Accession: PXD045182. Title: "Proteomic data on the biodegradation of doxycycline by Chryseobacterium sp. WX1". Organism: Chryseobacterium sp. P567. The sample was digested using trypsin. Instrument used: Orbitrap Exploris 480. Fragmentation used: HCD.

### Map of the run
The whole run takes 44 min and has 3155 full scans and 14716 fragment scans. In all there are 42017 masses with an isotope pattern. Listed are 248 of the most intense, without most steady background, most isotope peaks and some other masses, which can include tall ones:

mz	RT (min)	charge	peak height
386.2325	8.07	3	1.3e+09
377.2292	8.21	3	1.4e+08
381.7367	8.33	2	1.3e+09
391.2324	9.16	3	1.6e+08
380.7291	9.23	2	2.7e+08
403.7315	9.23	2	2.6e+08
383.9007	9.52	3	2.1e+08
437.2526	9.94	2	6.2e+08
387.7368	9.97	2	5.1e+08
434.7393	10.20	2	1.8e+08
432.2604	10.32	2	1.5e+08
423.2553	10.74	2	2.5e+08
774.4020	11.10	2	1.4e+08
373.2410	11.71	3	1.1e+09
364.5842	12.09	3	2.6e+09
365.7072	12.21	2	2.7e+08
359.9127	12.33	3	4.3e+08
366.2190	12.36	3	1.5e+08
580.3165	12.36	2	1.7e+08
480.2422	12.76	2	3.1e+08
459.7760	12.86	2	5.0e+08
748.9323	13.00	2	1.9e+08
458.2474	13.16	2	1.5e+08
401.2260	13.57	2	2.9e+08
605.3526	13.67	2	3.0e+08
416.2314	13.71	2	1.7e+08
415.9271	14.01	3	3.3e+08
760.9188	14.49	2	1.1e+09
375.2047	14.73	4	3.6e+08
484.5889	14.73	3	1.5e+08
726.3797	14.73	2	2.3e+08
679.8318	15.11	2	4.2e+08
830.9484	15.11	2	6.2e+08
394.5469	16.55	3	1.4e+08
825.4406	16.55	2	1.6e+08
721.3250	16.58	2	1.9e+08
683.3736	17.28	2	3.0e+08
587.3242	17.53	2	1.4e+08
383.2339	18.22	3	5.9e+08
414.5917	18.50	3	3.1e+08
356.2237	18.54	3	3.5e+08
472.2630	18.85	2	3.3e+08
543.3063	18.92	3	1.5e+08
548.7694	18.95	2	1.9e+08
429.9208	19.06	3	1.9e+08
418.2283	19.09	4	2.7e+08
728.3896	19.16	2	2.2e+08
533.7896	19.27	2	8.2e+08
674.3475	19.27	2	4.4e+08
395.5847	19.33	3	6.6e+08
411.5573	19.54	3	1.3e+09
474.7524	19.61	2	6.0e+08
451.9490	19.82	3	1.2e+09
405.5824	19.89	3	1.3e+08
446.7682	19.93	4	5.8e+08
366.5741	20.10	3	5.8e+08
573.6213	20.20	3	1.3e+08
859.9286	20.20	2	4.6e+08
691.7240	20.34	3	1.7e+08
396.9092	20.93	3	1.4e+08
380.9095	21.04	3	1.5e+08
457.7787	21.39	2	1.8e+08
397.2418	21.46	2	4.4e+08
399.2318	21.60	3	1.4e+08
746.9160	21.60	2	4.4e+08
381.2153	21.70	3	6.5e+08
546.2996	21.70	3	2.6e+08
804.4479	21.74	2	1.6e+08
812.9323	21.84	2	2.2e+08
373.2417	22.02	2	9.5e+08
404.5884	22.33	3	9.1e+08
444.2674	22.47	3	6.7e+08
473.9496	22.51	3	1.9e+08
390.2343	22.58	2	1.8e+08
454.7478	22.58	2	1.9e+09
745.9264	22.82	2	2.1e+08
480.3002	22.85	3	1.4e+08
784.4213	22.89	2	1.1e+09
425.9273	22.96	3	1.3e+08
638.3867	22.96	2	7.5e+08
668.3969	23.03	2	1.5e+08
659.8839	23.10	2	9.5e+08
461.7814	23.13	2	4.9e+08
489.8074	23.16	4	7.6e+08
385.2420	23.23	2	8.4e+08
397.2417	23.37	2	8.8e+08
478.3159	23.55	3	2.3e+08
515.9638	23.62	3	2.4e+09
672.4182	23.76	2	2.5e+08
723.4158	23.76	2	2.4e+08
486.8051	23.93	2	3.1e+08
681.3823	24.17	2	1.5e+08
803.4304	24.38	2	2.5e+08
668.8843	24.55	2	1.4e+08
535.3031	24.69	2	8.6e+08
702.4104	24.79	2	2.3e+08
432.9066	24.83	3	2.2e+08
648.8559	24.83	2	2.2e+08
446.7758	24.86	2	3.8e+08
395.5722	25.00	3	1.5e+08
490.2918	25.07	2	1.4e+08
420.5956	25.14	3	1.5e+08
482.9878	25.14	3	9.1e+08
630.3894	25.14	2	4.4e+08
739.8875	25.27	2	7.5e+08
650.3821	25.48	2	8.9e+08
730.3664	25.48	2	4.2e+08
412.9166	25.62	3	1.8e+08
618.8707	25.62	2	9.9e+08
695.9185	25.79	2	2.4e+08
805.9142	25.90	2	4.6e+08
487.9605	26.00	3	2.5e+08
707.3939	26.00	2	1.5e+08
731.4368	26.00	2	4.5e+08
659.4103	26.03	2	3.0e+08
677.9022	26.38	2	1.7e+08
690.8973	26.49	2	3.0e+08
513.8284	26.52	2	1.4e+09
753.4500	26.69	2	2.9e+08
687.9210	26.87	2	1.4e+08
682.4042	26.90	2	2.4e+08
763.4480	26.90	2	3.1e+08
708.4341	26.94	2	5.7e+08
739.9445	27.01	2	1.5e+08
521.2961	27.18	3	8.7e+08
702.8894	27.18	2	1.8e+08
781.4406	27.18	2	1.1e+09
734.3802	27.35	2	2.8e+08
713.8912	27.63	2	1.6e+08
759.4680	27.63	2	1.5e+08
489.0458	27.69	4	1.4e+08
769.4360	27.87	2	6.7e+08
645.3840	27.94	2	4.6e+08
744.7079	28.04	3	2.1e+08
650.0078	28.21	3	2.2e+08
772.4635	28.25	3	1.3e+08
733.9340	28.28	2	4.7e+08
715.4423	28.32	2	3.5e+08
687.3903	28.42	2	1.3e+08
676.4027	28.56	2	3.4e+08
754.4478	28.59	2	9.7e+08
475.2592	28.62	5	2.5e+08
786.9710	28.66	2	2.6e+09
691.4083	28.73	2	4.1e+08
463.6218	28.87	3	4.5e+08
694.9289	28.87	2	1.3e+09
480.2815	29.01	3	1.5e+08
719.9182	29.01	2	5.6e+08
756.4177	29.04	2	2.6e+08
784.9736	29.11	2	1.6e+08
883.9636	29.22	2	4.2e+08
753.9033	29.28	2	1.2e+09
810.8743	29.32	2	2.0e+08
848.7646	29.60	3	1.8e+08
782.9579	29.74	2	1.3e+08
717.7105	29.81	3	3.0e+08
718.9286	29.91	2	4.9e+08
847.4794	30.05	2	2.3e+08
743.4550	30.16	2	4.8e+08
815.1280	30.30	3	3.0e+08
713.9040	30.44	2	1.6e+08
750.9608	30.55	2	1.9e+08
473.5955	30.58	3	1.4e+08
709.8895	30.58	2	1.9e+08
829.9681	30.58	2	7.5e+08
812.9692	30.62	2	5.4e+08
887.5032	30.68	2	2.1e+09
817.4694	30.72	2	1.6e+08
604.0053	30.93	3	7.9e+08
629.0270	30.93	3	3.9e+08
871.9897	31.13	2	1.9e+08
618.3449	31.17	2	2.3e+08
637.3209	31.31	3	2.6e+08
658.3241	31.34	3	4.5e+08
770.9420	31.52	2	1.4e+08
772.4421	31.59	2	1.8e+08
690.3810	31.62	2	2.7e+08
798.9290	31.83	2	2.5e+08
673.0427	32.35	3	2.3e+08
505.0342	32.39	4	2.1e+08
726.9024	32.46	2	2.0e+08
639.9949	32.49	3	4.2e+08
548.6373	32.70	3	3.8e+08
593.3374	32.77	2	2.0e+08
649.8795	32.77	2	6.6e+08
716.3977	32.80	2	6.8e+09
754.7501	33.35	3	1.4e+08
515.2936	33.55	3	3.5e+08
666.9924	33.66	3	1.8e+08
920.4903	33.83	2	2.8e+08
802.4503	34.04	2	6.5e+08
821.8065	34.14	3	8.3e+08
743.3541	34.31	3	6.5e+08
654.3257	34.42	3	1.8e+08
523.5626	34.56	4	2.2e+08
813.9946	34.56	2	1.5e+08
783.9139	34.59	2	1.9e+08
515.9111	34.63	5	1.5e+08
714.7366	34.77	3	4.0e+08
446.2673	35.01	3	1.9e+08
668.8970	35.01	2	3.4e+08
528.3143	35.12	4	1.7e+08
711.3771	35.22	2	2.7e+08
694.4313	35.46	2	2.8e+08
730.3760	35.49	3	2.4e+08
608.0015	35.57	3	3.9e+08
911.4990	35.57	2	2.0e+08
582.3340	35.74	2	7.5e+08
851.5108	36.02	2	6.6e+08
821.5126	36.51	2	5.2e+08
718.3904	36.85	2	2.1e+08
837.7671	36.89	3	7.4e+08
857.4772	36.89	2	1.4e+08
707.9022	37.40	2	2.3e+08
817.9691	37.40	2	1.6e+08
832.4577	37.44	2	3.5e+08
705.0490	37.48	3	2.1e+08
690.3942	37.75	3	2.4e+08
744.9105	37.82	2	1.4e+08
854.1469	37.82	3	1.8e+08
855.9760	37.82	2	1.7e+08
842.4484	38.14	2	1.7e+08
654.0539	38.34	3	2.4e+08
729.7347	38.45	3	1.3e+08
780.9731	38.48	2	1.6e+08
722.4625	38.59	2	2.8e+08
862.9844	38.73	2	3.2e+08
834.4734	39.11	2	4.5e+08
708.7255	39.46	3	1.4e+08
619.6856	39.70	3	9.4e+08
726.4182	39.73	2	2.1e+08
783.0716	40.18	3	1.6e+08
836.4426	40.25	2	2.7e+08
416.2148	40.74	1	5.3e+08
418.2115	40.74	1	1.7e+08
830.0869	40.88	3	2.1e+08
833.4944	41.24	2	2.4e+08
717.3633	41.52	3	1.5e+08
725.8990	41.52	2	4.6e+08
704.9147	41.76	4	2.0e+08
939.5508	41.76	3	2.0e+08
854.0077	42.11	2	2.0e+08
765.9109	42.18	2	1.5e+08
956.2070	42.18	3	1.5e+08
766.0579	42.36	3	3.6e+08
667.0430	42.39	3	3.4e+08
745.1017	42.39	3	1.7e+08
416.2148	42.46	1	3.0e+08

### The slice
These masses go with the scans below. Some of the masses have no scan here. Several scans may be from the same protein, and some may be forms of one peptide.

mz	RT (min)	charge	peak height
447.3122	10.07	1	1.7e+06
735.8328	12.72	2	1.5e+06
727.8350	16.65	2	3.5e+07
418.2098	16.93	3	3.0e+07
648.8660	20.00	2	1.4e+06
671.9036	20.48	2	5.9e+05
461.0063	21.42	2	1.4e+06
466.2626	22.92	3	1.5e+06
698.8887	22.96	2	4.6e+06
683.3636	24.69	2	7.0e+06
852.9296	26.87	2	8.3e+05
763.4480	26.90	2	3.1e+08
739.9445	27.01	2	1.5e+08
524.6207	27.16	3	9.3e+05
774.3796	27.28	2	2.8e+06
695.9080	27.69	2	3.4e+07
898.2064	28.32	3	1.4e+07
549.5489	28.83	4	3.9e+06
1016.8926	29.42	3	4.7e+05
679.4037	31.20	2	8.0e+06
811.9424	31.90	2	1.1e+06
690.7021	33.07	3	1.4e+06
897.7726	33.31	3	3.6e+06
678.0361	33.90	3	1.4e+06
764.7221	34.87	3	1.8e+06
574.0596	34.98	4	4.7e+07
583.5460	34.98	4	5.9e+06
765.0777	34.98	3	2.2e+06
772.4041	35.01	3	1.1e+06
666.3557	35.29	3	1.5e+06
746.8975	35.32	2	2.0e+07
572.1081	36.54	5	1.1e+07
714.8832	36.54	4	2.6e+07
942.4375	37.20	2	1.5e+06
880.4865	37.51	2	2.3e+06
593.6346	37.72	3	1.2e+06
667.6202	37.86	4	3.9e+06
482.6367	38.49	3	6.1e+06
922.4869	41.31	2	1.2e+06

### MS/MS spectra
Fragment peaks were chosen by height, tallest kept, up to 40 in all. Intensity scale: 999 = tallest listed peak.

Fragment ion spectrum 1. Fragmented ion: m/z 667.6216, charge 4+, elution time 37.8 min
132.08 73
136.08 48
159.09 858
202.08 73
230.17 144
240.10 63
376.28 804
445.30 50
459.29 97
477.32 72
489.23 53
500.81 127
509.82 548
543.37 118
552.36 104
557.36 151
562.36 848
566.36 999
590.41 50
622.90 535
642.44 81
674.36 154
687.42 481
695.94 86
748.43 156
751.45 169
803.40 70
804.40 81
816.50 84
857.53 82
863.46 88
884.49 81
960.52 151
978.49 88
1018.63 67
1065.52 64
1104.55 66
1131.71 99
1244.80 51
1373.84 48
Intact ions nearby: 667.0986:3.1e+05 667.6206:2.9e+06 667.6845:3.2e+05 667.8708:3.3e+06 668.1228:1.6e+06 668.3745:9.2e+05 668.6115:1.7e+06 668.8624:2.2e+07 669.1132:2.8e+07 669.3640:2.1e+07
Peak labels:
376.28	y1 +K(tmt)
562.36	y2 +W
748.43	y3 +W
863.46	y4 +D
978.49	y5 +D
1065.52	y6 +S
459.29	b5²⁺
1018.63	b6 +T
509.82	b6²⁺
1131.71	b7 +L
566.36	b7²⁺
1244.80	b8 +I
622.90	b8²⁺
1373.84	b9 +E
687.42	b9²⁺
751.45	b10²⁺ +Q
960.52	b14²⁺
500.81	b6-H2O²⁺
557.36	b7-H2O²⁺
159.09	imm(W)
230.17	cleaved tag
Proposed peptide: (tmt)-K(tmt)GSSVTLIEQTSDDWWK(tmt)
Confidence: firm, 99%

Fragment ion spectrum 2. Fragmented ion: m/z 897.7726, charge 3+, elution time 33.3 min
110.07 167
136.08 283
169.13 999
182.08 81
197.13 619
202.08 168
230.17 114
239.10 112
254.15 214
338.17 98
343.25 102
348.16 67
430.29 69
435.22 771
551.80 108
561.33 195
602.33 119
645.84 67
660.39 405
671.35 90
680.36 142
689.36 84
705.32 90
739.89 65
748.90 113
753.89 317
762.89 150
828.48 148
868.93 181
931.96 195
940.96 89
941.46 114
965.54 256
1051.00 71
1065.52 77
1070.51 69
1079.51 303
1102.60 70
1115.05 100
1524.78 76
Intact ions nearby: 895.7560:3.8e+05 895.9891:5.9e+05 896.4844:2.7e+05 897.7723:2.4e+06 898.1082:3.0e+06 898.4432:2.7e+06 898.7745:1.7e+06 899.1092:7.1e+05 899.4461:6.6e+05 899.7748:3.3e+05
Peak labels:
182.08	y1 +Y
239.10	y2 +G
338.17	y3 +V
435.22	y4 +P
343.25	b1 +(tmt)-I
430.29	b2 +S
561.33	b3 +M
660.39	b4 +V
828.48	b6 +PA
965.54	b7 +H
1102.60	b8 +H
551.80	b8²⁺
602.33	b9²⁺ +T
645.84	b10²⁺ +S
689.36	b11²⁺ +S
1524.78	b12 +F
762.89	b12²⁺
868.93	b14²⁺ +PD
940.96	b16²⁺ +GS
1051.00	b18²⁺ +YG
1079.51	b19²⁺ +G
680.36	b11-H2O²⁺
753.89	b12-H2O²⁺
931.96	b16-H2O²⁺
1070.51	b19-H2O²⁺
169.13	internal VP-CO
197.13	internal VP
254.15	internal GVP
110.07	imm(H)
136.08	imm(Y)
230.17	cleaved tag
941.46	b16²⁺ 13C
Proposed peptide: (tmt)-ISMVPAHHTSSFPDGSYGGVPVGY
Confidence: firm, 99%

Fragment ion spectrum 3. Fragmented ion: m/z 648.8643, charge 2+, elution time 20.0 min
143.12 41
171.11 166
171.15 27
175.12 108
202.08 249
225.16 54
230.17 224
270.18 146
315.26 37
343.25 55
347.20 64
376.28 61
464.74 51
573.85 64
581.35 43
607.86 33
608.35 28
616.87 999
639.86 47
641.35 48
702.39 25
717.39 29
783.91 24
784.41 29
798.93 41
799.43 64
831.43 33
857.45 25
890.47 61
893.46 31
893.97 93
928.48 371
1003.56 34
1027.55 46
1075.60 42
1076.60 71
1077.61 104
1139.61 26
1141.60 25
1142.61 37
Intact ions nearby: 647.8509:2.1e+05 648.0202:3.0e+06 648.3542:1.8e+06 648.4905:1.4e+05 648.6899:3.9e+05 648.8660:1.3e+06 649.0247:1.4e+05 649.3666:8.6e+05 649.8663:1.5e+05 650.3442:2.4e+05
Peak labels:
175.12	y1 +R
717.39	y6
831.43	y7 +N
928.48	y8 +P
464.74	y8²⁺
1027.55	y9 +V
171.11	b2 +VA
270.18	b3 +V
143.12	a2
639.86	precursor-H2O²⁺
Proposed peptide: VAVVPNNSEVIR
Confidence: firm, 99%

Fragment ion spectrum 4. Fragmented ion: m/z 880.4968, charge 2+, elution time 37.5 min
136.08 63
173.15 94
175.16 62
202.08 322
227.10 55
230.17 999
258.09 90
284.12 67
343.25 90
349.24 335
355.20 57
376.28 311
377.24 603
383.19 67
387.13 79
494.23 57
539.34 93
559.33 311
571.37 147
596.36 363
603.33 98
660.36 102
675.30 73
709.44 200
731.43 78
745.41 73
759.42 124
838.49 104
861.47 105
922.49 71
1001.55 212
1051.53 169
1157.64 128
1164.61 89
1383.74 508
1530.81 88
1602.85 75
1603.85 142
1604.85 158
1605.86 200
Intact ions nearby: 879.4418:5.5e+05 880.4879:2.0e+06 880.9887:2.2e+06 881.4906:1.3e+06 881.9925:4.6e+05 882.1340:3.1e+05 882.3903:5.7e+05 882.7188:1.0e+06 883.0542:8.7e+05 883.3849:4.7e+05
Peak labels:
376.28	y1 +K(tmt)
861.47	y5
343.25	b1 +(tmt)-L
571.37	b3 +ID
230.17	cleaved tag
Proposed peptide: (tmt)-LIDLTNPEQMK(tmt)
Confidence: tentative, 40%

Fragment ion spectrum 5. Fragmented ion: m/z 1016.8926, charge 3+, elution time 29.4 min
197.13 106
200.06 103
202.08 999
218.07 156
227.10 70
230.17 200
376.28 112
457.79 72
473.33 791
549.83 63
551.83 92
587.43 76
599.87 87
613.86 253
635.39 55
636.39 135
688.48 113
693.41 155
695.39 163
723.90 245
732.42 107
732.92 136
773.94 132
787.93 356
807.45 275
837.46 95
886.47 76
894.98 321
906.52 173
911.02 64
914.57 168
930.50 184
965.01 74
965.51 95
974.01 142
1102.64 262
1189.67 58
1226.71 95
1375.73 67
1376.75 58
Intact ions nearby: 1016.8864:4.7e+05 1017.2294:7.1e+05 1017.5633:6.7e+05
Peak labels:
376.28	y1 +K(tmt)
473.33	y2 +P
636.39	y3 +Y
693.41	y4 +G
807.45	y5 +N
906.52	y6 +V
1102.64	y8 +PV
551.83	y8²⁺
1189.67	y9 +S
1375.73	y11 +DA
587.43	b1 +(tmt)-K(tmt)
688.48	b2 +T
914.57	b4 +PE
457.79	b4²⁺
549.83	b6²⁺ +PS
1226.71	b7 +Q
613.86	b7²⁺
695.39	b8²⁺ +Y
723.90	b9²⁺ +G
787.93	b10²⁺ +Q
837.46	b11²⁺ +V
894.98	b12²⁺ +D
930.50	b13²⁺ +A
974.01	b14²⁺ +S
886.47	b12-NH3²⁺
965.01	b14-H2O²⁺
965.51	b14-NH3²⁺
197.13	internal PV
227.10	internal PE
230.17	cleaved tag
Proposed peptide: (tmt)-K(tmt)TPEPSQYGQVDASPVVNGYPK(tmt)
Confidence: firm, 99%

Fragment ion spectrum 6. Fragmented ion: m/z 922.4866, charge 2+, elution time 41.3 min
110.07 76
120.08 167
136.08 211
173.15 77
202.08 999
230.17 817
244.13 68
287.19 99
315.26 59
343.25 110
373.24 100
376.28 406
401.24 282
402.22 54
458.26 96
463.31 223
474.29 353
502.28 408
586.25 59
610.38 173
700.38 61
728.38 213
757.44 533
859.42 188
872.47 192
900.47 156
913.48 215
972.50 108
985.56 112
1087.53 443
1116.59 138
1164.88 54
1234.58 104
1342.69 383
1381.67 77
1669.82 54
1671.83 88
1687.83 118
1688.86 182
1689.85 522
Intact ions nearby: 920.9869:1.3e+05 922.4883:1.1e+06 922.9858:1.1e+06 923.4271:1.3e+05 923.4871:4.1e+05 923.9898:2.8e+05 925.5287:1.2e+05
Peak labels:
376.28	y1 +K(tmt)
463.31	y2 +S
610.38	y3 +F
757.44	y4 +F
872.47	y5 +D
985.56	y6 +I
1116.59	y7 +M
1342.69	y9 +PE
287.19	b1 +(tmt)-G
401.24	b2 +N
502.28	b3 +T
728.38	b5 +PE
859.42	b6 +M
972.50	b7 +I
1087.53	b8 +D
1381.67	b10 +FF
373.24	a2
474.29	a3
700.38	a5
913.48	precursor-H2O²⁺
586.25	internal PEMID
120.08	imm(F)
230.17	cleaved tag
Proposed peptide: (tmt)-GNTPEMIDFFSK(tmt)
Confidence: firm, 99%

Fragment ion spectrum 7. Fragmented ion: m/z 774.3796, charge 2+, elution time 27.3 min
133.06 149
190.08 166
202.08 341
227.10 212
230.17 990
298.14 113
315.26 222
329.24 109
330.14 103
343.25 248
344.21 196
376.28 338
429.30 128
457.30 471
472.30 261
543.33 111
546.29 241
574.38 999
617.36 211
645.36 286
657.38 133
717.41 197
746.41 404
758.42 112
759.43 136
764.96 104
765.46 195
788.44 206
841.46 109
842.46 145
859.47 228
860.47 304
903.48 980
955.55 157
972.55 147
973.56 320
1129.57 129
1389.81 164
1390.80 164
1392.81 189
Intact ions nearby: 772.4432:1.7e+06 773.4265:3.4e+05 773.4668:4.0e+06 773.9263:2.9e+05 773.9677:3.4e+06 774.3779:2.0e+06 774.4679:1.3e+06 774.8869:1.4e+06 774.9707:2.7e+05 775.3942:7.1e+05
Peak labels:
133.06	y1 +N
190.08	y2 +G
344.21	b1 +(tmt)-N
457.30	b2 +L
717.41	b4 +PY
788.44	b5 +A
903.48	b6 +D
1129.57	b8 +PE
330.14	y4-H2O
429.30	a2
298.14	internal PEA
230.17	cleaved tag
Proposed peptide: (tmt)-NLPYADPEAGTGN
Confidence: firm, 99%

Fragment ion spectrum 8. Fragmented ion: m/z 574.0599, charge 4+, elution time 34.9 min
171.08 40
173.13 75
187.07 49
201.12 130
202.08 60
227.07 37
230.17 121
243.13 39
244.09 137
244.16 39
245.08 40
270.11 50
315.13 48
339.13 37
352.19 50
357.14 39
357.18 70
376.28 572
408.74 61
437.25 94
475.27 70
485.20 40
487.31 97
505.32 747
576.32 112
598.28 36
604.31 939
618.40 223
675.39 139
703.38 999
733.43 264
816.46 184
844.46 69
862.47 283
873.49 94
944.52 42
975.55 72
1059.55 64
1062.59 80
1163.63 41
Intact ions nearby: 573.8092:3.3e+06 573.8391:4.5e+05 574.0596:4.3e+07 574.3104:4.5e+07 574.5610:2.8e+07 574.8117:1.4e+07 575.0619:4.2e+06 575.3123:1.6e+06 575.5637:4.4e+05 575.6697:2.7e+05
Peak labels:
376.28	y1 +K(tmt)
505.32	y2 +E
618.40	y3 +L
733.43	y4 +D
862.47	y5 +E
975.55	y6 +I
1062.59	y7 +S
1163.63	y8 +T
475.27	b3 +(tmt)-TGS
604.31	b4 +E
703.38	b5 +V
816.46	b6 +I
873.49	b7 +G
944.52	b8 +A
1059.55	b9 +D
487.31	y2-H2O
244.16	y2-H2O²⁺
844.46	y5-H2O
576.32	a4
675.39	a5
173.13	internal SI-CO
187.07	internal AD
201.12	internal SI
227.07	internal ED-H2O
243.13	internal IE
244.09	internal GAD
245.08	internal ED
315.13	internal GADA
357.18	internal IGAD
230.17	cleaved tag
Proposed peptide: (tmt)-TGSEVIGADATSIEDLEK(tmt)
Confidence: firm, 99%

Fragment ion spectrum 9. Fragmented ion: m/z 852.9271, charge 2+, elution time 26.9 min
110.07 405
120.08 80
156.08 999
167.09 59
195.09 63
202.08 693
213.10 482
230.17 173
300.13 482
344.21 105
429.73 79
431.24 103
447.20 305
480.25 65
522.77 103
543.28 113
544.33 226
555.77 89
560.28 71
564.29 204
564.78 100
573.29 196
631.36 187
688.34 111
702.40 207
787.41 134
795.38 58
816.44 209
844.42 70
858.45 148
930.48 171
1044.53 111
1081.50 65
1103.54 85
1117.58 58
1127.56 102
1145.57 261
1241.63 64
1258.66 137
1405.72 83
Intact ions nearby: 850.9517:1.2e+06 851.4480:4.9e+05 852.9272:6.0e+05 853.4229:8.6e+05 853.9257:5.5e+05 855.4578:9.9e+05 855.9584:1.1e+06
Peak labels:
156.08	y1 +H
213.10	y2 +G
300.13	y3 +S
447.20	y4 +F
560.28	y5 +L
344.21	b1 +(tmt)-N
431.24	b2 +S
544.33	b3 +L
631.36	b4 +S
702.40	b5 +A
816.44	b6 +N
930.48	b7 +N
1044.53	b8 +N
1145.57	b9 +T
1258.66	b10 +L
1405.72	b11 +F
195.09	y2-H2O
1127.56	b9-H2O
1241.63	b10-NH3
1117.58	a9
844.42	precursor-NH3²⁺
110.07	imm(H)
120.08	imm(F)
230.17	cleaved tag
Proposed peptide: (tmt)-NSLSANNNTLFSGH
Confidence: firm, 99%

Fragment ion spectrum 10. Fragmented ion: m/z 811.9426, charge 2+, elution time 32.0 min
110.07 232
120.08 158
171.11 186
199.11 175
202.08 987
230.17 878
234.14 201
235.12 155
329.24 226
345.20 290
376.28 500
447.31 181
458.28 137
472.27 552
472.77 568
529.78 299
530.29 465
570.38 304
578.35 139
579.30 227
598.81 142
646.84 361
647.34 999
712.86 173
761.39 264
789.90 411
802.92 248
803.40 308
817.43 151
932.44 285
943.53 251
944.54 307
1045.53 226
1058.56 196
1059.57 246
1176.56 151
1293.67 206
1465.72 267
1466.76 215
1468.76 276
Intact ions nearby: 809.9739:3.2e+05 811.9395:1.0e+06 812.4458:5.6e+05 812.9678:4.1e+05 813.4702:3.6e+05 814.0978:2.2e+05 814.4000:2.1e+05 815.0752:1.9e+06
Peak labels:
376.28	y1 +K(tmt)
447.31	y2 +A
578.35	y3 +M
345.20	b1 +(tmt)-D
458.28	b2 +L
803.40	b5 +SEE
932.44	b6 +E
1045.53	b7 +L
1176.56	b8 +M
230.17	cleaved tag
Proposed peptide: (tmt)-DLSEEELMAK(tmt)
Confidence: fair, 70%
Alternative assignments: (tmt)-DLSEEEIMAK(tmt) (speculative, 30%)
These differ only by I and L, which have the same mass.

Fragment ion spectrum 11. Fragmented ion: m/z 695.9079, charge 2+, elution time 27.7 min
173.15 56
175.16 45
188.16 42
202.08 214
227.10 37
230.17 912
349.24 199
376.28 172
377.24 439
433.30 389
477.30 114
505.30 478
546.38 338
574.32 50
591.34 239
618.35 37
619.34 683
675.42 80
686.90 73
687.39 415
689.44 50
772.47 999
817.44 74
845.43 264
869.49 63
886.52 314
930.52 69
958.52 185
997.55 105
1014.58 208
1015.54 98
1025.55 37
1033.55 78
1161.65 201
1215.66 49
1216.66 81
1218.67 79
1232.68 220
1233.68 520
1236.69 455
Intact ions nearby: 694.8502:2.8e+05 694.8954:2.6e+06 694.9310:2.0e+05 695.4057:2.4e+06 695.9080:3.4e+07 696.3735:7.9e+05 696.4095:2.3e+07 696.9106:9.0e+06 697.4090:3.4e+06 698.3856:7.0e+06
Peak labels:
376.28	y1 +K(tmt)
433.30	y2 +G
546.38	y3 +L
675.42	y4 +E
772.47	y5 +P
886.52	y6 +N
1014.58	y7 +Q
377.24	b1 +(tmt)-F
505.30	b2 +Q
619.34	b3 +N
845.43	b5 +PE
958.52	b6 +L
1015.54	b7 +G
869.49	y6-NH3
349.24	a1
477.30	a2
591.34	a3
817.44	a5
930.52	a6
686.90	precursor-H2O²⁺
687.39	precursor-NH3²⁺
227.10	internal PE
230.17	cleaved tag
Proposed peptide: (tmt)-FQNPELGK(tmt)
Confidence: firm, 99%

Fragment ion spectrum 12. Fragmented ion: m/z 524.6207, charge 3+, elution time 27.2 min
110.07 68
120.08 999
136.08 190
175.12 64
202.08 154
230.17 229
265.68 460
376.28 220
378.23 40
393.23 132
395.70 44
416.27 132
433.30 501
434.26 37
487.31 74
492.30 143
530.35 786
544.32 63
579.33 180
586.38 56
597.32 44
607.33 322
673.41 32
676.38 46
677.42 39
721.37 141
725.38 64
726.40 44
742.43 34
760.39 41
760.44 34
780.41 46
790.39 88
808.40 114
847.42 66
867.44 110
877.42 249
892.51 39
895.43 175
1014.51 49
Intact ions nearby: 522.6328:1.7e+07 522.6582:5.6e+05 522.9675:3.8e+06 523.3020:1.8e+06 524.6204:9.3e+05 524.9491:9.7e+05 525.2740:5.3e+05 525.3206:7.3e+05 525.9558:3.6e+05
Peak labels:
376.28	y1 +K(tmt)
433.30	y2 +G
530.35	y3 +P
265.68	y3²⁺
677.42	y4 +F
393.23	b1 +(tmt)-Y
492.30	b2 +V
607.33	b3 +D
721.37	b4 +N
808.40	b5 +S
895.43	b6 +S
416.27	y2-NH3
790.39	b5-H2O
877.42	b6-H2O
579.33	a3
780.41	a5
867.44	a6
120.08	imm(F)
136.08	imm(Y)
230.17	cleaved tag
Proposed peptide: (tmt)-YVDNSSFPGK(tmt)
Confidence: firm, 99%

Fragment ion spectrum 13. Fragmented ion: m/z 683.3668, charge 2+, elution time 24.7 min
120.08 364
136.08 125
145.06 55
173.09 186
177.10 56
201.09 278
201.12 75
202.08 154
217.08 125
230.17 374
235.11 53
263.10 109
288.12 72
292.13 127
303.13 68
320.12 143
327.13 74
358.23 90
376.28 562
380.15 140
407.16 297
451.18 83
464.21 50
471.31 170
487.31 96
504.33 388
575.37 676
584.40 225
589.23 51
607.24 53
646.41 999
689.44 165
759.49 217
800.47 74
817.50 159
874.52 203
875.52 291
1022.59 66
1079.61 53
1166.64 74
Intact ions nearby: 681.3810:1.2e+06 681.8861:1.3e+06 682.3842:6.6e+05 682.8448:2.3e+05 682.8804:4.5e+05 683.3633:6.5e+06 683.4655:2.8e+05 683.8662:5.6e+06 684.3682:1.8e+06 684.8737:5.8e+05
Peak labels:
376.28	y1 +K(tmt)
504.33	y2 +Q
575.37	y3 +A
646.41	y4 +A
759.49	y5 +I
874.52	y6 +D
201.09	b2 +AE
288.12	b3 +S
607.24	b6 +GFD
487.31	y2-NH3
327.13	b4-H2O
589.23	b6-H2O
173.09	a2
145.06	internal SG
217.08	internal ES
235.11	internal FD-CO
263.10	internal FD
292.13	internal SGF
320.12	internal GFD
407.16	internal SGFD
120.08	imm(F)
230.17	cleaved tag
Proposed peptide: AESGFDIAAQK(tmt)
Confidence: firm, 99%

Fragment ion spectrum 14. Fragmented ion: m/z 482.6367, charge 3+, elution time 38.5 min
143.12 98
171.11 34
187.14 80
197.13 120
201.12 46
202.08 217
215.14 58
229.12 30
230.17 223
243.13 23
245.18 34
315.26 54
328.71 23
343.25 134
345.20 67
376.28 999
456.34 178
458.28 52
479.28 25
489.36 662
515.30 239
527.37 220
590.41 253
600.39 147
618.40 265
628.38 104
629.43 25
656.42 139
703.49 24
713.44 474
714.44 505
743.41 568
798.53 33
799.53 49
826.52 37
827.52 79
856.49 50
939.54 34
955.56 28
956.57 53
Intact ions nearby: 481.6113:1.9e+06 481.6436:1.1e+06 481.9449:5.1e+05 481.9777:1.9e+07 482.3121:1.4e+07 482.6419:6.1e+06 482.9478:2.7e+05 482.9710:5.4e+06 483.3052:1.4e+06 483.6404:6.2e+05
Peak labels:
376.28	y1 +K(tmt)
489.36	y2 +L
245.18	y2²⁺
590.41	y3 +T
703.49	y4 +I
345.20	b1 +(tmt)-D
458.28	b2 +I
515.30	b3 +G
628.38	b4 +I
743.41	b5 +D
856.49	b6 +I
939.54	b7-H2O
600.39	a4
143.12	internal IG-CO
171.11	internal IG
187.14	internal IT-CO
197.13	internal IT-H2O
201.12	internal ID-CO
215.14	internal IT
229.12	internal ID
230.17	cleaved tag
Proposed peptide: (tmt)-DIGIDITLK(tmt)
Confidence: firm, 99%

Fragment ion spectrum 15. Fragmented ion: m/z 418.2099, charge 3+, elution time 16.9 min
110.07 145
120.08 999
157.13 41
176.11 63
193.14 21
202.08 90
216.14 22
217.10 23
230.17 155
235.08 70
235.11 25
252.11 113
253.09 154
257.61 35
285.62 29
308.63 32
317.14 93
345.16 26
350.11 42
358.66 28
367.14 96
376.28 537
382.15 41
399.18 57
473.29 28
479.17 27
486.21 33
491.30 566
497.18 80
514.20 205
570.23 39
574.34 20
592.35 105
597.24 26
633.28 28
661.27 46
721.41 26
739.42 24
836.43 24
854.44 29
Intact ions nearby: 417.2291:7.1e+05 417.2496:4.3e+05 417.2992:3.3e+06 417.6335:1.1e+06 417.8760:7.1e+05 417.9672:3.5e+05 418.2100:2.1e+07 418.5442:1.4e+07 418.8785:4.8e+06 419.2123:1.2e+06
Peak labels:
376.28	y1 +K(tmt)
491.30	y2 +D
592.35	y3 +T
739.42	y4 +F
854.44	y5 +D
399.18	b3 +FNH
514.20	b4 +D
257.61	b4²⁺
661.27	b5 +F
473.29	y2-H2O
574.34	y3-H2O
721.41	y4-H2O
836.43	y5-H2O
382.15	b3-NH3
497.18	b4-NH3
486.21	a4
633.28	a5
252.11	internal NH
253.09	internal HD
367.14	internal NHD
110.07	imm(H)
120.08	imm(F)
230.17	cleaved tag
Proposed peptide: FNHDFTDK(tmt)
Confidence: firm, 99%

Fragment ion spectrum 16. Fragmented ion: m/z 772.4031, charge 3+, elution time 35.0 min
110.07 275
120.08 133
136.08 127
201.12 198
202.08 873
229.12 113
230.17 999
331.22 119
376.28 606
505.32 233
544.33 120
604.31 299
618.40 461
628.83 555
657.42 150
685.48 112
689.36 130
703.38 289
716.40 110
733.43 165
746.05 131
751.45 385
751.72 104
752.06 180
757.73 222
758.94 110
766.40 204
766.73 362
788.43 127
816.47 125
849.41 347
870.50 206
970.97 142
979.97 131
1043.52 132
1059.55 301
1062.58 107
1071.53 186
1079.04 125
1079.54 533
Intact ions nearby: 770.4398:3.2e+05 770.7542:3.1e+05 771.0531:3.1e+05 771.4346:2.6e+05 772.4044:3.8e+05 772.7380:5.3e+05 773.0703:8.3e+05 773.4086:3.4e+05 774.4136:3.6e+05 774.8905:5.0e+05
Peak labels: none
Proposed peptide: not identified

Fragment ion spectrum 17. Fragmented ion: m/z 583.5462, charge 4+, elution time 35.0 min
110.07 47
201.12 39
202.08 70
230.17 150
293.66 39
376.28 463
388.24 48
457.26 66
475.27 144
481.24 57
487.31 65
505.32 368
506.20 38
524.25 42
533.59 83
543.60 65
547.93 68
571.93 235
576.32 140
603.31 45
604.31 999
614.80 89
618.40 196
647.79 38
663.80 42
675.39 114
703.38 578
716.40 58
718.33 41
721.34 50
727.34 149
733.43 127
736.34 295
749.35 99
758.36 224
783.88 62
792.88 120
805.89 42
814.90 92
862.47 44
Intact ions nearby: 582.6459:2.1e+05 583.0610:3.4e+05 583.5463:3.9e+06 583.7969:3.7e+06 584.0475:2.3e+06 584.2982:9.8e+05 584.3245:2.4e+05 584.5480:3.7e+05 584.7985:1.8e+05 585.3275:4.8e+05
Compared with scan 8, this peptide measures about 37.95 Da heavier. The peaks in common include scan 8's b3, b4, b5, y1, y2, y3, y4 and y5.
Peak labels:
376.28	y1 +K(tmt)
505.32	y2 +E
618.40	y3 +L
733.43	y4 +D
862.47	y5 +E
758.36	y12²⁺
814.90	y13²⁺ +I
388.24	b2 +(tmt)-TG
475.27	b3 +S
604.31	b4 +E
703.38	b5 +V
487.31	y2-H2O
716.40	y4-NH3
749.35	y12-H2O²⁺
805.89	y13-H2O²⁺
457.26	b3-H2O
576.32	a4
675.39	a5
201.12	internal SI
230.17	cleaved tag
Proposed peptide: (tmt)-TGSEVIGADATSIEDLEK(tmt), carrying a calcium ion in place of two protons (+37.947 Da) at an undetermined site
Confidence: good, 90%

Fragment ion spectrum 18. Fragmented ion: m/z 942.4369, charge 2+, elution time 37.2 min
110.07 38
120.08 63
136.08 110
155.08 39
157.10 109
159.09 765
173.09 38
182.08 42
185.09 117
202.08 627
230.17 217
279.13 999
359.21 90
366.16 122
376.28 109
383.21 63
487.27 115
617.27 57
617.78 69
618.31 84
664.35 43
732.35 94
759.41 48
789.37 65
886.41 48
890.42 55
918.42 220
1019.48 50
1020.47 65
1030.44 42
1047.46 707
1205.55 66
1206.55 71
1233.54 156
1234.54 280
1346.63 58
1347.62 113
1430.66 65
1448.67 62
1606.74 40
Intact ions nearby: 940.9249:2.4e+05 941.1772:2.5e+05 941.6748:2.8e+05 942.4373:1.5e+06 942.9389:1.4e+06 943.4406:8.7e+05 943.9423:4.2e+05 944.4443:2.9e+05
Peak labels:
182.08	y1 +Y
279.13	y2 +P
366.16	y3 +S
359.21	b1 +(tmt)-E
487.27	b2 +Q
618.31	b3 +M
732.35	b4 +N
789.37	b5 +G
918.42	b6 +E
1047.46	b7 +E
1233.54	b8 +W
1346.63	b9 +L
1030.44	b7-NH3
890.42	a6
155.08	internal TA-H2O
157.10	internal SP-CO
173.09	internal TA
185.09	internal SP
136.08	imm(Y)
159.09	imm(W)
230.17	cleaved tag
Proposed peptide: (tmt)-EQMNGEEWLTASPY
Confidence: firm, 99%

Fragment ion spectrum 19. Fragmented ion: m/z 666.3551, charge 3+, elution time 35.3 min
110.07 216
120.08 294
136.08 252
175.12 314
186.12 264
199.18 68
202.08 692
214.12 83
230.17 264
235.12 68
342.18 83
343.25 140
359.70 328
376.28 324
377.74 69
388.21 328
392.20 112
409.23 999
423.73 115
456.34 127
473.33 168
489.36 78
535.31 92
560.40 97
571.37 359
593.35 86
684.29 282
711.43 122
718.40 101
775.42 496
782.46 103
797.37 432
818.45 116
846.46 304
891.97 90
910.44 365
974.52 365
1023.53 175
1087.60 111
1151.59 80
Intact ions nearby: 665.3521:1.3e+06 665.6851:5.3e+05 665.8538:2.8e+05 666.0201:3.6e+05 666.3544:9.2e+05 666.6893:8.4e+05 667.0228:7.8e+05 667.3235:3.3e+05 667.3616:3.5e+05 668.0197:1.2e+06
Peak labels:
175.12	y1 +R
409.23	y3 +PH
684.29	y5 +C(cam)D
797.37	y6 +L
1023.53	y8 +II
1151.59	y9 +Q
343.25	b1 +(tmt)-L
456.34	b2 +I
571.37	b3 +D
718.40	b4 +M(ox)
775.42	b5 +G
846.46	b6 +A
974.52	b7 +Q
1087.60	b8 +I
392.20	y3-NH3
711.43	b5-CH4SO
782.46	b6-CH4SO
235.12	internal PH
110.07	imm(H)
230.17	cleaved tag
Proposed peptide: (tmt)-LIDM(ox)GAQIILC(cam)DPHR
Confidence: firm, 99%

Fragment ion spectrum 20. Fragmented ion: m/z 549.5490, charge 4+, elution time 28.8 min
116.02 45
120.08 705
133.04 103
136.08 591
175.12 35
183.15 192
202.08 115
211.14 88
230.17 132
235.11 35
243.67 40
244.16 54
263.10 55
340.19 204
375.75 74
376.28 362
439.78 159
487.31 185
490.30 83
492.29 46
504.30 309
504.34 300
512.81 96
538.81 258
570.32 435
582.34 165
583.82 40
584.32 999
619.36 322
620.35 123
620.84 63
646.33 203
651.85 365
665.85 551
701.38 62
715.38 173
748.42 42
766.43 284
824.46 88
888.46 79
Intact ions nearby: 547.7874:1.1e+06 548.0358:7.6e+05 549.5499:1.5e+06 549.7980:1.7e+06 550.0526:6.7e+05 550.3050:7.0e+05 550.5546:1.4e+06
Peak labels:
376.28	y1 +K(tmt)
504.34	y2 +Q
619.36	y3 +D
766.43	y4 +F
375.75	b2²⁺ +(tmt)-K(tmt)Y
439.78	b3²⁺ +Q
504.30	b4²⁺ +E
584.32	b5²⁺ +C(cam)
665.85	b6²⁺ +Y
715.38	b7²⁺ +V
487.31	y2-NH3
244.16	y2-NH3²⁺
748.42	y4-H2O
235.11	internal FD-CO
263.10	internal FD
120.08	imm(F)
133.04	imm(C(cam))
136.08	imm(Y)
230.17	cleaved tag
Proposed peptide: (tmt)-K(tmt)YQEC(cam)YVFDQK(tmt)
Confidence: firm, 99%

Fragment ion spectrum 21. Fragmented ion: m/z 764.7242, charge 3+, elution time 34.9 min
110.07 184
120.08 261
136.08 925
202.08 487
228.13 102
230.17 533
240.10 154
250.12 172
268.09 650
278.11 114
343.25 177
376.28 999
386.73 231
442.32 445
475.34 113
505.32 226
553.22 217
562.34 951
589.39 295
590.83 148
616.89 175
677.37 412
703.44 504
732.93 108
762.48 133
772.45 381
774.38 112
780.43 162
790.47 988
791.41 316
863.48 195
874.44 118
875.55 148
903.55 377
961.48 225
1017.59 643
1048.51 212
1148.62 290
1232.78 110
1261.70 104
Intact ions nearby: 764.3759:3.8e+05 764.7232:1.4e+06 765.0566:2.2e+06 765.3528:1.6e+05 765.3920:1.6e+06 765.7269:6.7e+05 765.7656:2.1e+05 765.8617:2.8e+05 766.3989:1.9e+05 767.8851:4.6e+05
Peak labels:
376.28	y1 +K(tmt)
505.32	y2 +E
562.34	y3 +G
677.37	y4 +D
791.41	y5 +N
343.25	b1 +(tmt)-L
442.32	b2 +V
589.39	b3 +F
703.44	b4 +N
790.47	b5 +S
903.55	b6 +I
1017.59	b7 +N
774.38	y5-NH3
874.44	y6-CH4SO
961.48	y7-CH4SO
1048.51	y8-CH4SO
772.45	b5-H2O
762.48	a5
875.55	a6
228.13	internal IN
250.12	internal NY-CO
278.11	internal NY
120.08	imm(F)
136.08	imm(Y)
230.17	cleaved tag
Proposed peptide: (tmt)-LVFNSINYSSM(ox)NDGEK(tmt)
Confidence: firm, 99%

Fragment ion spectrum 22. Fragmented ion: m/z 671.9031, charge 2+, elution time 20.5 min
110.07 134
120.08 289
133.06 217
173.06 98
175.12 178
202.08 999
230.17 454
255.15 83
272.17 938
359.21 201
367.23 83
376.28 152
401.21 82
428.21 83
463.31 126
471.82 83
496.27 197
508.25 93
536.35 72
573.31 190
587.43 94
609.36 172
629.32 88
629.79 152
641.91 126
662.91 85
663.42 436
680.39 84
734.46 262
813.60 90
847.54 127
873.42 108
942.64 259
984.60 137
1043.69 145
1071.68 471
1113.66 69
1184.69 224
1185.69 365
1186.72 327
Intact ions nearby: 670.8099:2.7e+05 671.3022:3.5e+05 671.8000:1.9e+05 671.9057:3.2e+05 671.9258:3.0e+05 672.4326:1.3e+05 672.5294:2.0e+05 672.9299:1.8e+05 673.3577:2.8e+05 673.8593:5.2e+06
Peak labels:
376.28	y1 +K(tmt)
463.31	y2 +S
663.42	y4 +SL
734.46	y5 +A
847.54	y6 +L
984.60	y7 +H
359.21	b1 +(tmt)-E
496.27	b2 +H
609.36	b3 +L
680.39	b4 +A
662.91	precursor-H2O²⁺
110.07	imm(H)
230.17	cleaved tag
Proposed peptide: (tmt)-EHLASLSK(tmt)
Confidence: good, 90%

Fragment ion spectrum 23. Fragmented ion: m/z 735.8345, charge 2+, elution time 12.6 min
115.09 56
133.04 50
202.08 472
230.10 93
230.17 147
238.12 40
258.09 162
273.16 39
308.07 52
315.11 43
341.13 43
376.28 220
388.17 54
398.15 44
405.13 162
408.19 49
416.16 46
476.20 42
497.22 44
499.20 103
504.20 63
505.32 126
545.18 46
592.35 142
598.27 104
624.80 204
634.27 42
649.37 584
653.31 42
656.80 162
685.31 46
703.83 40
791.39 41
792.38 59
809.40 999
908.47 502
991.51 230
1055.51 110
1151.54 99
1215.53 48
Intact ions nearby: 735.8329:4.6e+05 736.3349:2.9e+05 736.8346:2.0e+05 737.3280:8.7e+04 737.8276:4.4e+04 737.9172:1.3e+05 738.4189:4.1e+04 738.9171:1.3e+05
Peak labels:
376.28	y1 +K(tmt)
505.32	y2 +E
592.35	y3 +S
649.37	y4 +G
809.40	y5 +C(cam)
908.47	y6 +V
1055.51	y7 +M(ox)
1215.53	y8 +C(cam)
656.80	y9²⁺ +P
685.31	y10²⁺ +G
416.16	b4
791.39	y5-H2O
792.38	y5-NH3
991.51	y7-CH4SO
1151.54	y8-CH4SO
624.80	y9-CH4SO²⁺
653.31	y10-CH4SO²⁺
238.12	b3-H2O
398.15	b4-H2O
499.20	b5-CH4SO
545.18	b5-H2O
598.27	b6-CH4SO
388.17	a4
703.83	precursor-CH4SO²⁺
230.10	internal PC(cam)-CO
258.09	internal PC(cam)
308.07	internal C(cam)M(ox)
315.11	internal GPC(cam)
405.13	internal PC(cam)M(ox)
504.20	internal PC(cam)M(ox)V
133.04	imm(C(cam))
230.17	cleaved tag
Proposed peptide: TGPC(cam)M(ox)VC(cam)GSEK(tmt)
Confidence: firm, 99%

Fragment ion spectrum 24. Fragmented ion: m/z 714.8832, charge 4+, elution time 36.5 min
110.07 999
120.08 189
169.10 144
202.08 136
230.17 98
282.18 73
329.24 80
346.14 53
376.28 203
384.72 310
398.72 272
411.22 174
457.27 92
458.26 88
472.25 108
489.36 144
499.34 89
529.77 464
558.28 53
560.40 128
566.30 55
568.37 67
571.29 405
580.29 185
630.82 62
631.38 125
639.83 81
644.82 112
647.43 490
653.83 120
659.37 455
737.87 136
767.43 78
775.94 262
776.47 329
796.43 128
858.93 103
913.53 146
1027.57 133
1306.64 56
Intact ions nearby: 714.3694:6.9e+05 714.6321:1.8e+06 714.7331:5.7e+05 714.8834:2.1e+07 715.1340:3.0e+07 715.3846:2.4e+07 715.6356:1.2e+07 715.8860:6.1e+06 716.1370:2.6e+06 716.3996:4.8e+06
Peak labels:
376.28	y1 +K(tmt)
489.36	y2 +L
560.40	y3 +A
647.43	y4 +S
776.47	y5 +E
913.53	y6 +H
457.27	y6²⁺
1027.57	y7 +N
775.94	y12²⁺
329.24	b1 +(tmt)-V
499.34	b3 +IG
659.37	b4 +C(cam)
796.43	b5 +H
398.72	b5²⁺
472.25	b6²⁺ +F
529.77	b7²⁺ +D
580.29	b8²⁺ +T
1306.64	b9 +F
653.83	b9²⁺
737.87	b11²⁺ +PA
858.93	b13²⁺ +IE
767.43	y12-NH3²⁺
571.29	b8-H2O²⁺
644.82	b9-H2O²⁺
631.38	a4
169.10	internal PA
282.18	internal PAI
411.22	internal PAIE
110.07	imm(H)
120.08	imm(F)
230.17	cleaved tag
Proposed peptide: (tmt)-VIGC(cam)HFDTFPAIEINHESALK(tmt)
Confidence: firm, 99%

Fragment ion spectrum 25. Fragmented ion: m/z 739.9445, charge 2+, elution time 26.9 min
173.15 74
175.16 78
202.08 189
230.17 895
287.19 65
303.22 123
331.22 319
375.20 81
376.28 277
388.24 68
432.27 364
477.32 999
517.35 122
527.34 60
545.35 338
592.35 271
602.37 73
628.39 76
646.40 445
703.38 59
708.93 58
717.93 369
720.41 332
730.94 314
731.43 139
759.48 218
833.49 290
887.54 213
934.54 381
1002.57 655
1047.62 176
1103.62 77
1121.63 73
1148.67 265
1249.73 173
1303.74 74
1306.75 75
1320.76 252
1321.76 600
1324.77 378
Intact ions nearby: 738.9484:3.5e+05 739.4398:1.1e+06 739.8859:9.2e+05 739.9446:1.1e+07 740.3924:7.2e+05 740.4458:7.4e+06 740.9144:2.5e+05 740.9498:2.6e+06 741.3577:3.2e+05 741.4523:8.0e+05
Peak labels:
376.28	y1 +K(tmt)
477.32	y2 +T
592.35	y3 +D
720.41	y4 +Q
833.49	y5 +L
934.54	y6 +T
1047.62	y7 +L
1148.67	y8 +T
331.22	b1 +(tmt)-T
432.27	b2 +T
545.35	b3 +L
646.40	b4 +T
759.48	b5 +L
887.54	b6 +Q
1002.57	b7 +D
1103.62	b8 +T
703.38	y4-NH3
527.34	b3-H2O
628.39	b4-H2O
303.22	a1
517.35	a3
730.94	precursor-H2O²⁺
731.43	precursor-NH3²⁺
230.17	cleaved tag
Proposed peptide: (tmt)-TTLTLQDTK(tmt)
Confidence: firm, 99%

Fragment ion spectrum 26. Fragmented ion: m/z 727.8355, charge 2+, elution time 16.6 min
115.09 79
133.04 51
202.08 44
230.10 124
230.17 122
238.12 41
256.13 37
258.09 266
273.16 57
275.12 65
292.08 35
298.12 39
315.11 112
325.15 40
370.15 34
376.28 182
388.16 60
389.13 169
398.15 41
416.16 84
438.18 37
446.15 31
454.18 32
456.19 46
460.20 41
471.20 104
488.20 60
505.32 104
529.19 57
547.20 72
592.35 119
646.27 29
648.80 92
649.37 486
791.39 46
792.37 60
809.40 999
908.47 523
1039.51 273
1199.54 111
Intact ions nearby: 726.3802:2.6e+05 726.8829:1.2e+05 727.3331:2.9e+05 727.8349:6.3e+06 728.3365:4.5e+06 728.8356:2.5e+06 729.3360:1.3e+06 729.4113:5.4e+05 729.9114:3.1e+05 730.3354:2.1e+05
Relative to scan 23, this peptide measures about 16.00 Da lighter. Recurring here: scan 23's b4, y1, y2, y3, y4, y5 and y6. Shifted by that mass, divided by the ion's charge: scan 23's y7 to 1039.51, y8 to 1199.54, y9²⁺ to 648.80.
Peak labels:
376.28	y1 +K(tmt)
505.32	y2 +E
592.35	y3 +S
649.37	y4 +G
809.40	y5 +C(cam)
908.47	y6 +V
1039.51	y7 +M
1199.54	y8 +C(cam)
648.80	y9²⁺ +P
256.13	b3 +TGP
416.16	b4 +C(cam)
547.20	b5 +M
646.27	b6 +V
791.39	y5-H2O
792.37	y5-NH3
238.12	b3-H2O
398.15	b4-H2O
529.19	b5-H2O
388.16	a4
230.10	internal PC(cam)-CO
258.09	internal PC(cam)
292.08	internal C(cam)M
315.11	internal GPC(cam)
389.13	internal PC(cam)M
446.15	internal GPC(cam)M
488.20	internal PC(cam)MV
133.04	imm(C(cam))
230.17	cleaved tag
Proposed peptide: TGPC(cam)MVC(cam)GSEK(tmt)
Confidence: firm, 99%

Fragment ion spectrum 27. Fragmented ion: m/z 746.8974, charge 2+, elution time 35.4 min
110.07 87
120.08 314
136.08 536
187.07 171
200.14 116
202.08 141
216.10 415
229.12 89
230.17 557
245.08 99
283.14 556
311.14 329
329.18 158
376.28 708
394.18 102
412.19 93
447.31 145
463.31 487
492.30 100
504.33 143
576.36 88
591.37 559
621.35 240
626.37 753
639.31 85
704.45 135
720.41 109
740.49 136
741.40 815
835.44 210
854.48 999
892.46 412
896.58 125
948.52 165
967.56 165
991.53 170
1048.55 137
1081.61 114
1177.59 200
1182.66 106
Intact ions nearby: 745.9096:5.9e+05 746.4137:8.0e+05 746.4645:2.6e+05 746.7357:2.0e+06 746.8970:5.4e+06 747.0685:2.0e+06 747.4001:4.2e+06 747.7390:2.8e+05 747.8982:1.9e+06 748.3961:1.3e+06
Peak labels:
376.28	y1 +K(tmt)
463.31	y2 +S
626.37	y3 +Y
741.40	y4 +D
854.48	y5 +L
967.56	y6 +I
1081.61	y7 +N
1182.66	y8 +T
311.14	b2 +YF
412.19	b3 +T
639.31	b5 +NI
394.18	b3-H2O
283.14	a2
216.10	internal TN
229.12	internal LD
329.18	internal TNI
120.08	imm(F)
136.08	imm(Y)
230.17	cleaved tag
Proposed peptide: YFTNILDYSK(tmt)
Confidence: firm, 99%

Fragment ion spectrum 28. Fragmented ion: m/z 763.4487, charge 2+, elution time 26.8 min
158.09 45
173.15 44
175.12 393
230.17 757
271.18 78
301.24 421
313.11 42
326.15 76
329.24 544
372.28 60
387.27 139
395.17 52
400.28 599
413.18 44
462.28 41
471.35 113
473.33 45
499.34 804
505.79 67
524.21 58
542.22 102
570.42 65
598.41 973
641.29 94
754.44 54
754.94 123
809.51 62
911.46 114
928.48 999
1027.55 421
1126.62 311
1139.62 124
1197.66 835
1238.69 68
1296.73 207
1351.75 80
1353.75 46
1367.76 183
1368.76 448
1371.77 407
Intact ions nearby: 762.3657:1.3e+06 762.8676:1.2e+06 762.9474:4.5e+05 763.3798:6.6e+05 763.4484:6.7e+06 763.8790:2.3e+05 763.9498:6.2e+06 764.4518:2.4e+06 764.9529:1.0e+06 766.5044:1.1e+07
Against scan 3, the neutral mass is about 229.17 Da heavier. Recurring here: scan 3's y1, y8 and y9. Moved by the same mass: that scan's b2 to 400.28, b3 to 499.34.
Peak labels:
175.12	y1 +R
387.27	y3 +VI
928.48	y8
1027.55	y9 +V
1126.62	y10 +V
1197.66	y11 +A
329.24	b1 +(tmt)-V
400.28	b2 +A
499.34	b3 +V
598.41	b4 +V
809.51	b6 +PN
1139.62	b9 +NSE
1238.69	b10 +V
158.09	y1-NH3
271.18	y2-NH3
911.46	y8-NH3
301.24	a1
372.28	a2
471.35	a3
570.42	a4
754.44	precursor-H2O²⁺
754.94	precursor-NH3²⁺
326.15	internal PNN
413.18	internal PNNS
542.22	internal PNNSE
641.29	internal PNNSEV
230.17	cleaved tag
Proposed peptide: (tmt)-VAVVPNNSEVIR
Confidence: firm, 99%

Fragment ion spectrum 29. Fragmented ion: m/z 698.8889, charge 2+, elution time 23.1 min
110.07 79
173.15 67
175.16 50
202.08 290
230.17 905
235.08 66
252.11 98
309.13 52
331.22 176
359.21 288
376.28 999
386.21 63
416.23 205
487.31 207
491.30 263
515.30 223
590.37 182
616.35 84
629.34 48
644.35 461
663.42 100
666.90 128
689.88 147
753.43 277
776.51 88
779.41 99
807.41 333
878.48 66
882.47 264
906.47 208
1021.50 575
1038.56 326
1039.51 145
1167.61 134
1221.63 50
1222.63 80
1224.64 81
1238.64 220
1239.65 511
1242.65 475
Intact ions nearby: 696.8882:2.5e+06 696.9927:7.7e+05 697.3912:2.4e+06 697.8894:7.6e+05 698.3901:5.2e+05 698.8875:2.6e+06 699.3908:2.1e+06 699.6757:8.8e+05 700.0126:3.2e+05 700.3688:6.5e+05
Peak labels:
376.28	y1 +K(tmt)
491.30	y2 +D
590.37	y3 +V
753.43	y4 +Y
882.47	y5 +E
1038.56	y7 +GV
359.21	b1 +(tmt)-E
416.23	b2 +G
515.30	b3 +V
644.35	b4 +E
807.41	b5 +Y
906.47	b6 +V
1021.50	b7 +D
331.22	a1
487.31	a3
616.35	a4
779.41	a5
878.48	a6
689.88	precursor-H2O²⁺
230.17	cleaved tag
Proposed peptide: (tmt)-EGVEYVDK(tmt)
Confidence: firm, 99%

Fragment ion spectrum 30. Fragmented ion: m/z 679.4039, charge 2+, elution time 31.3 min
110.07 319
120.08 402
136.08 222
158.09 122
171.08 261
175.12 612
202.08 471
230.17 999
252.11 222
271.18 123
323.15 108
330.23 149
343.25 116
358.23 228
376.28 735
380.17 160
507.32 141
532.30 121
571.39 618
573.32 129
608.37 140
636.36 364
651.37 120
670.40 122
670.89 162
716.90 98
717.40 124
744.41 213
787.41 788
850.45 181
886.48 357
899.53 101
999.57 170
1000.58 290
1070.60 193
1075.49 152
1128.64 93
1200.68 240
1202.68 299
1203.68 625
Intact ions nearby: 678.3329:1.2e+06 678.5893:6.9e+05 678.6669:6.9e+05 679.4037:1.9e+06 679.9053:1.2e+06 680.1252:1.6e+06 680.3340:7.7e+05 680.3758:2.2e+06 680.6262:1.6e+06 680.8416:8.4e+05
Peak labels:
175.12	y1 +R
571.39	y5
899.53	y8 +NVD
1000.58	y9 +T
358.23	b1 +(tmt)-Q
573.32	b3 +TN
787.41	b5 +VD
886.48	b6 +V
999.57	b7 +L
1070.60	b8 +A
158.09	y1-NH3
271.18	y2-NH3
330.23	a1
670.40	precursor-H2O²⁺
670.89	precursor-NH3²⁺
230.17	cleaved tag
Proposed peptide: (tmt)-QTNVDVLALR
Confidence: firm, 99%

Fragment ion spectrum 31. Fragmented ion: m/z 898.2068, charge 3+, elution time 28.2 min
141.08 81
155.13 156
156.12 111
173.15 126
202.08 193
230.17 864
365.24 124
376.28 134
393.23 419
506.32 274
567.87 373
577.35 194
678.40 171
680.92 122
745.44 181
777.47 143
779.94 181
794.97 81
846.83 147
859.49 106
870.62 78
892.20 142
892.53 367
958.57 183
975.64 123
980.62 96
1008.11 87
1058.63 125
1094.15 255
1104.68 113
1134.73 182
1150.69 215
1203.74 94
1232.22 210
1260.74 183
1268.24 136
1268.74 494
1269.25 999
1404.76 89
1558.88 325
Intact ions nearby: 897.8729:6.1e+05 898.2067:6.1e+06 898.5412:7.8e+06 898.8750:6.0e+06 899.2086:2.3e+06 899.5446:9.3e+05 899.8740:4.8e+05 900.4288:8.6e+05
Peak labels:
376.28	y1 +K(tmt)
975.64	y4 +QNK(tmt)
1104.68	y5 +E
1203.74	y6 +V
1558.88	y9 +PEE
779.94	y9²⁺
958.57	y10²⁺ +K(tmt)
1008.11	y11²⁺ +V
1058.63	y12²⁺ +T
1094.15	y13²⁺ +A
1150.69	y14²⁺ +I
393.23	b1 +(tmt)-Y
506.32	b2 +I
577.35	b3 +A
678.40	b4 +T
777.47	b5 +V
1134.73	b6 +K(tmt)
567.87	b6²⁺
680.92	b8²⁺ +PE
745.44	b9²⁺ +E
794.97	b10²⁺ +V
859.49	b11²⁺ +E
365.24	a1
892.20	precursor-H2O³⁺
892.53	precursor-NH3³⁺
230.17	cleaved tag
Proposed peptide: (tmt)-YIATVK(tmt)PEEVEQNK(tmt)K(tmt)
Confidence: firm, 99%

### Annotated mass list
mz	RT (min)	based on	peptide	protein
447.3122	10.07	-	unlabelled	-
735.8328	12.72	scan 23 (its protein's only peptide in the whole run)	TGPC(cam)M(ox)VC(cam)GSEK(tmt)	NAD(P)H-dependent oxidoreductase subunit E (A0A411DPP5) (rests on one peptide)
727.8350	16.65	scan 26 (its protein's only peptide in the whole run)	TGPC(cam)MVC(cam)GSEK(tmt)	NAD(P)H-dependent oxidoreductase subunit E (A0A411DPP5) (rests on one peptide)
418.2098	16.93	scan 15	FNHDFTDK(tmt)	SusC/RagA family TonB-linked outer membrane protein (A0A0N0IX52)
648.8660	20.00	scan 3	VAVVPNNSEVIR	VWA domain-containing protein (A0A411DND8)
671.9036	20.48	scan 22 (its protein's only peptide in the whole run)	(tmt)-EHLASLSK(tmt)	DUF3347 domain-containing protein (A0AAJ1VJ55) (rests on one peptide)
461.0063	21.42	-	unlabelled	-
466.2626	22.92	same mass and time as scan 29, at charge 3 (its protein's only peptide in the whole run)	(tmt)-EGVEYVDK(tmt)	Phospholipase C, phosphocholine-specific (A0A411DHY5) (rests on one peptide)
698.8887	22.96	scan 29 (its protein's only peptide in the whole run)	(tmt)-EGVEYVDK(tmt)	Phospholipase C, phosphocholine-specific (A0A411DHY5) (rests on one peptide)
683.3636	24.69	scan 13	AESGFDIAAQK(tmt)	Metal-dependent hydrolase (A0AAD1DTQ0)
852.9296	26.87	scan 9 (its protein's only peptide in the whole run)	(tmt)-NSLSANNNTLFSGH	Porin (A0A411DR30) (rests on one peptide)
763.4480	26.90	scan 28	(tmt)-VAVVPNNSEVIR	VWA domain-containing protein (A0A411DND8)
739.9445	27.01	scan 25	(tmt)-TTLTLQDTK(tmt)	SusC/RagA family TonB-linked outer membrane protein (A0A0N0IX52)
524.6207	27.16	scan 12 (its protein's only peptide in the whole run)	(tmt)-YVDNSSFPGK(tmt)	Uncharacterized protein (A0A411DHS6) (rests on one peptide)
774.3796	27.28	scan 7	(tmt)-NLPYADPEAGTGN	SusC/RagA family TonB-linked outer membrane protein (A0A0N0IX52)
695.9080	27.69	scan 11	(tmt)-FQNPELGK(tmt)	Aminopeptidase N (A0A411DJC4)
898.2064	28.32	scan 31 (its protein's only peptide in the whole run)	(tmt)-YIATVK(tmt)PEEVEQNK(tmt)K(tmt)	Uncharacterized protein (A0A1N7JRP3) (rests on one peptide)
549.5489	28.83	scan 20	(tmt)-K(tmt)YQEC(cam)YVFDQK(tmt)	Adenosine kinase (A0A411DMC6)
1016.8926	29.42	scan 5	(tmt)-K(tmt)TPEPSQYGQVDASPVVNGYPK(tmt)	VWA domain-containing protein (A0A411DND8)
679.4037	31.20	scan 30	(tmt)-QTNVDVLALR	SusC/RagA family TonB-linked outer membrane protein (A0A0N0IX52)
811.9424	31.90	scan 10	(tmt)-DLSEEELMAK(tmt) (I or L uncertain)	VWA domain-containing protein (A0A411DND8)
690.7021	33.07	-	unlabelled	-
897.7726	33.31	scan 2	(tmt)-ISMVPAHHTSSFPDGSYGGVPVGY	Metal-dependent hydrolase (A0AAD1DTQ0)
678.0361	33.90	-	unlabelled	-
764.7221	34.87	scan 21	(tmt)-LVFNSINYSSM(ox)NDGEK(tmt)	Adenosine kinase (A0A411DMC6)
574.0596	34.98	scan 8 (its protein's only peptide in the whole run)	(tmt)-TGSEVIGADATSIEDLEK(tmt)	Enoyl-[acyl-carrier-protein] reductase [NADH] (A0A1N7KKF4) (rests on one peptide)
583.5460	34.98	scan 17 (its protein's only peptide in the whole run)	(tmt)-TGSEVIGADATSIEDLEK(tmt) and a calcium ion in place of two protons (+37.947 Da), position not fixed by the fragments	Enoyl-[acyl-carrier-protein] reductase [NADH] (A0A1N7KKF4) (rests on one peptide)
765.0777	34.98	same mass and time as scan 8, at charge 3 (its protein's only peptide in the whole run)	(tmt)-TGSEVIGADATSIEDLEK(tmt)	Enoyl-[acyl-carrier-protein] reductase [NADH] (A0A1N7KKF4) (rests on one peptide)
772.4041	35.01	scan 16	unlabelled	-
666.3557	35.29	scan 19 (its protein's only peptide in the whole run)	(tmt)-LIDM(ox)GAQIILC(cam)DPHR	murA (rests on one peptide)
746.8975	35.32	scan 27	YFTNILDYSK(tmt)	VWA domain-containing protein (A0A411DND8)
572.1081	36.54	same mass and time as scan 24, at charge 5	(tmt)-VIGC(cam)HFDTFPAIEINHESALK(tmt)	Metal-dependent hydrolase (A0AAD1DTQ0)
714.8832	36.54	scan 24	(tmt)-VIGC(cam)HFDTFPAIEINHESALK(tmt)	Metal-dependent hydrolase (A0AAD1DTQ0)
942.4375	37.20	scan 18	(tmt)-EQMNGEEWLTASPY	Aminopeptidase N (A0A411DJC4)
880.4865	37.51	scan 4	(tmt)-LIDLTNPEQMK(tmt) (only a guess)	Aminopeptidase N (A0A411DJC4), if the peptide is right
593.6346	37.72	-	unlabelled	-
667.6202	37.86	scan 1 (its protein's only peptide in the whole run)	(tmt)-K(tmt)GSSVTLIEQTSDDWWK(tmt)	SH3 domain-containing protein (A0A411DJK0) (rests on one peptide)
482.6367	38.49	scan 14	(tmt)-DIGIDITLK(tmt)	SusC/RagA family TonB-linked outer membrane protein (A0A0N0IX52)
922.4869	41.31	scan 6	(tmt)-GNTPEMIDFFSK(tmt)	Aminopeptidase N (A0A411DJC4)

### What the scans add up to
- Scans 2, 13 and 24: 3 peptides of Metal-dependent hydrolase (EG352_04085, A0AAD1DTQ0, Chryseobacterium indologenes). These scans cover residues 31-41, 102-125 and 188-208 of its 228 residues.
- Scans 3, 5, 10, 27 and 28: 4 peptides of VWA domain-containing protein (EU348_11680, A0A411DND8, Chryseobacterium indologenes). These scans cover residues 29-50, 143-154, 300-309 and 721-730 of its 801 residues.
- Scans 6, 11 and 18: 3 peptides of Aminopeptidase N (EU348_04220, A0A411DJC4, Chryseobacterium indologenes). These scans cover residues 56-69, 270-281 and 747-754 of its 836 residues. Scan 4 may belong here too.
- Scans 7, 14, 15, 25 and 30: 5 peptides of SusC/RagA family TonB-linked outer membrane protein (AOB46_06790, A0A0N0IX52, Chryseobacterium indologenes). These scans cover residues 324-331, 338-346, 366-375, 944-956 and 973-981 of its 982 residues.
- Scans 20 and 21: 2 peptides of Adenosine kinase (EU348_09925, A0A411DMC6, Chryseobacterium indologenes). These scans cover residues 129-139 and 464-479 of its 502 residues.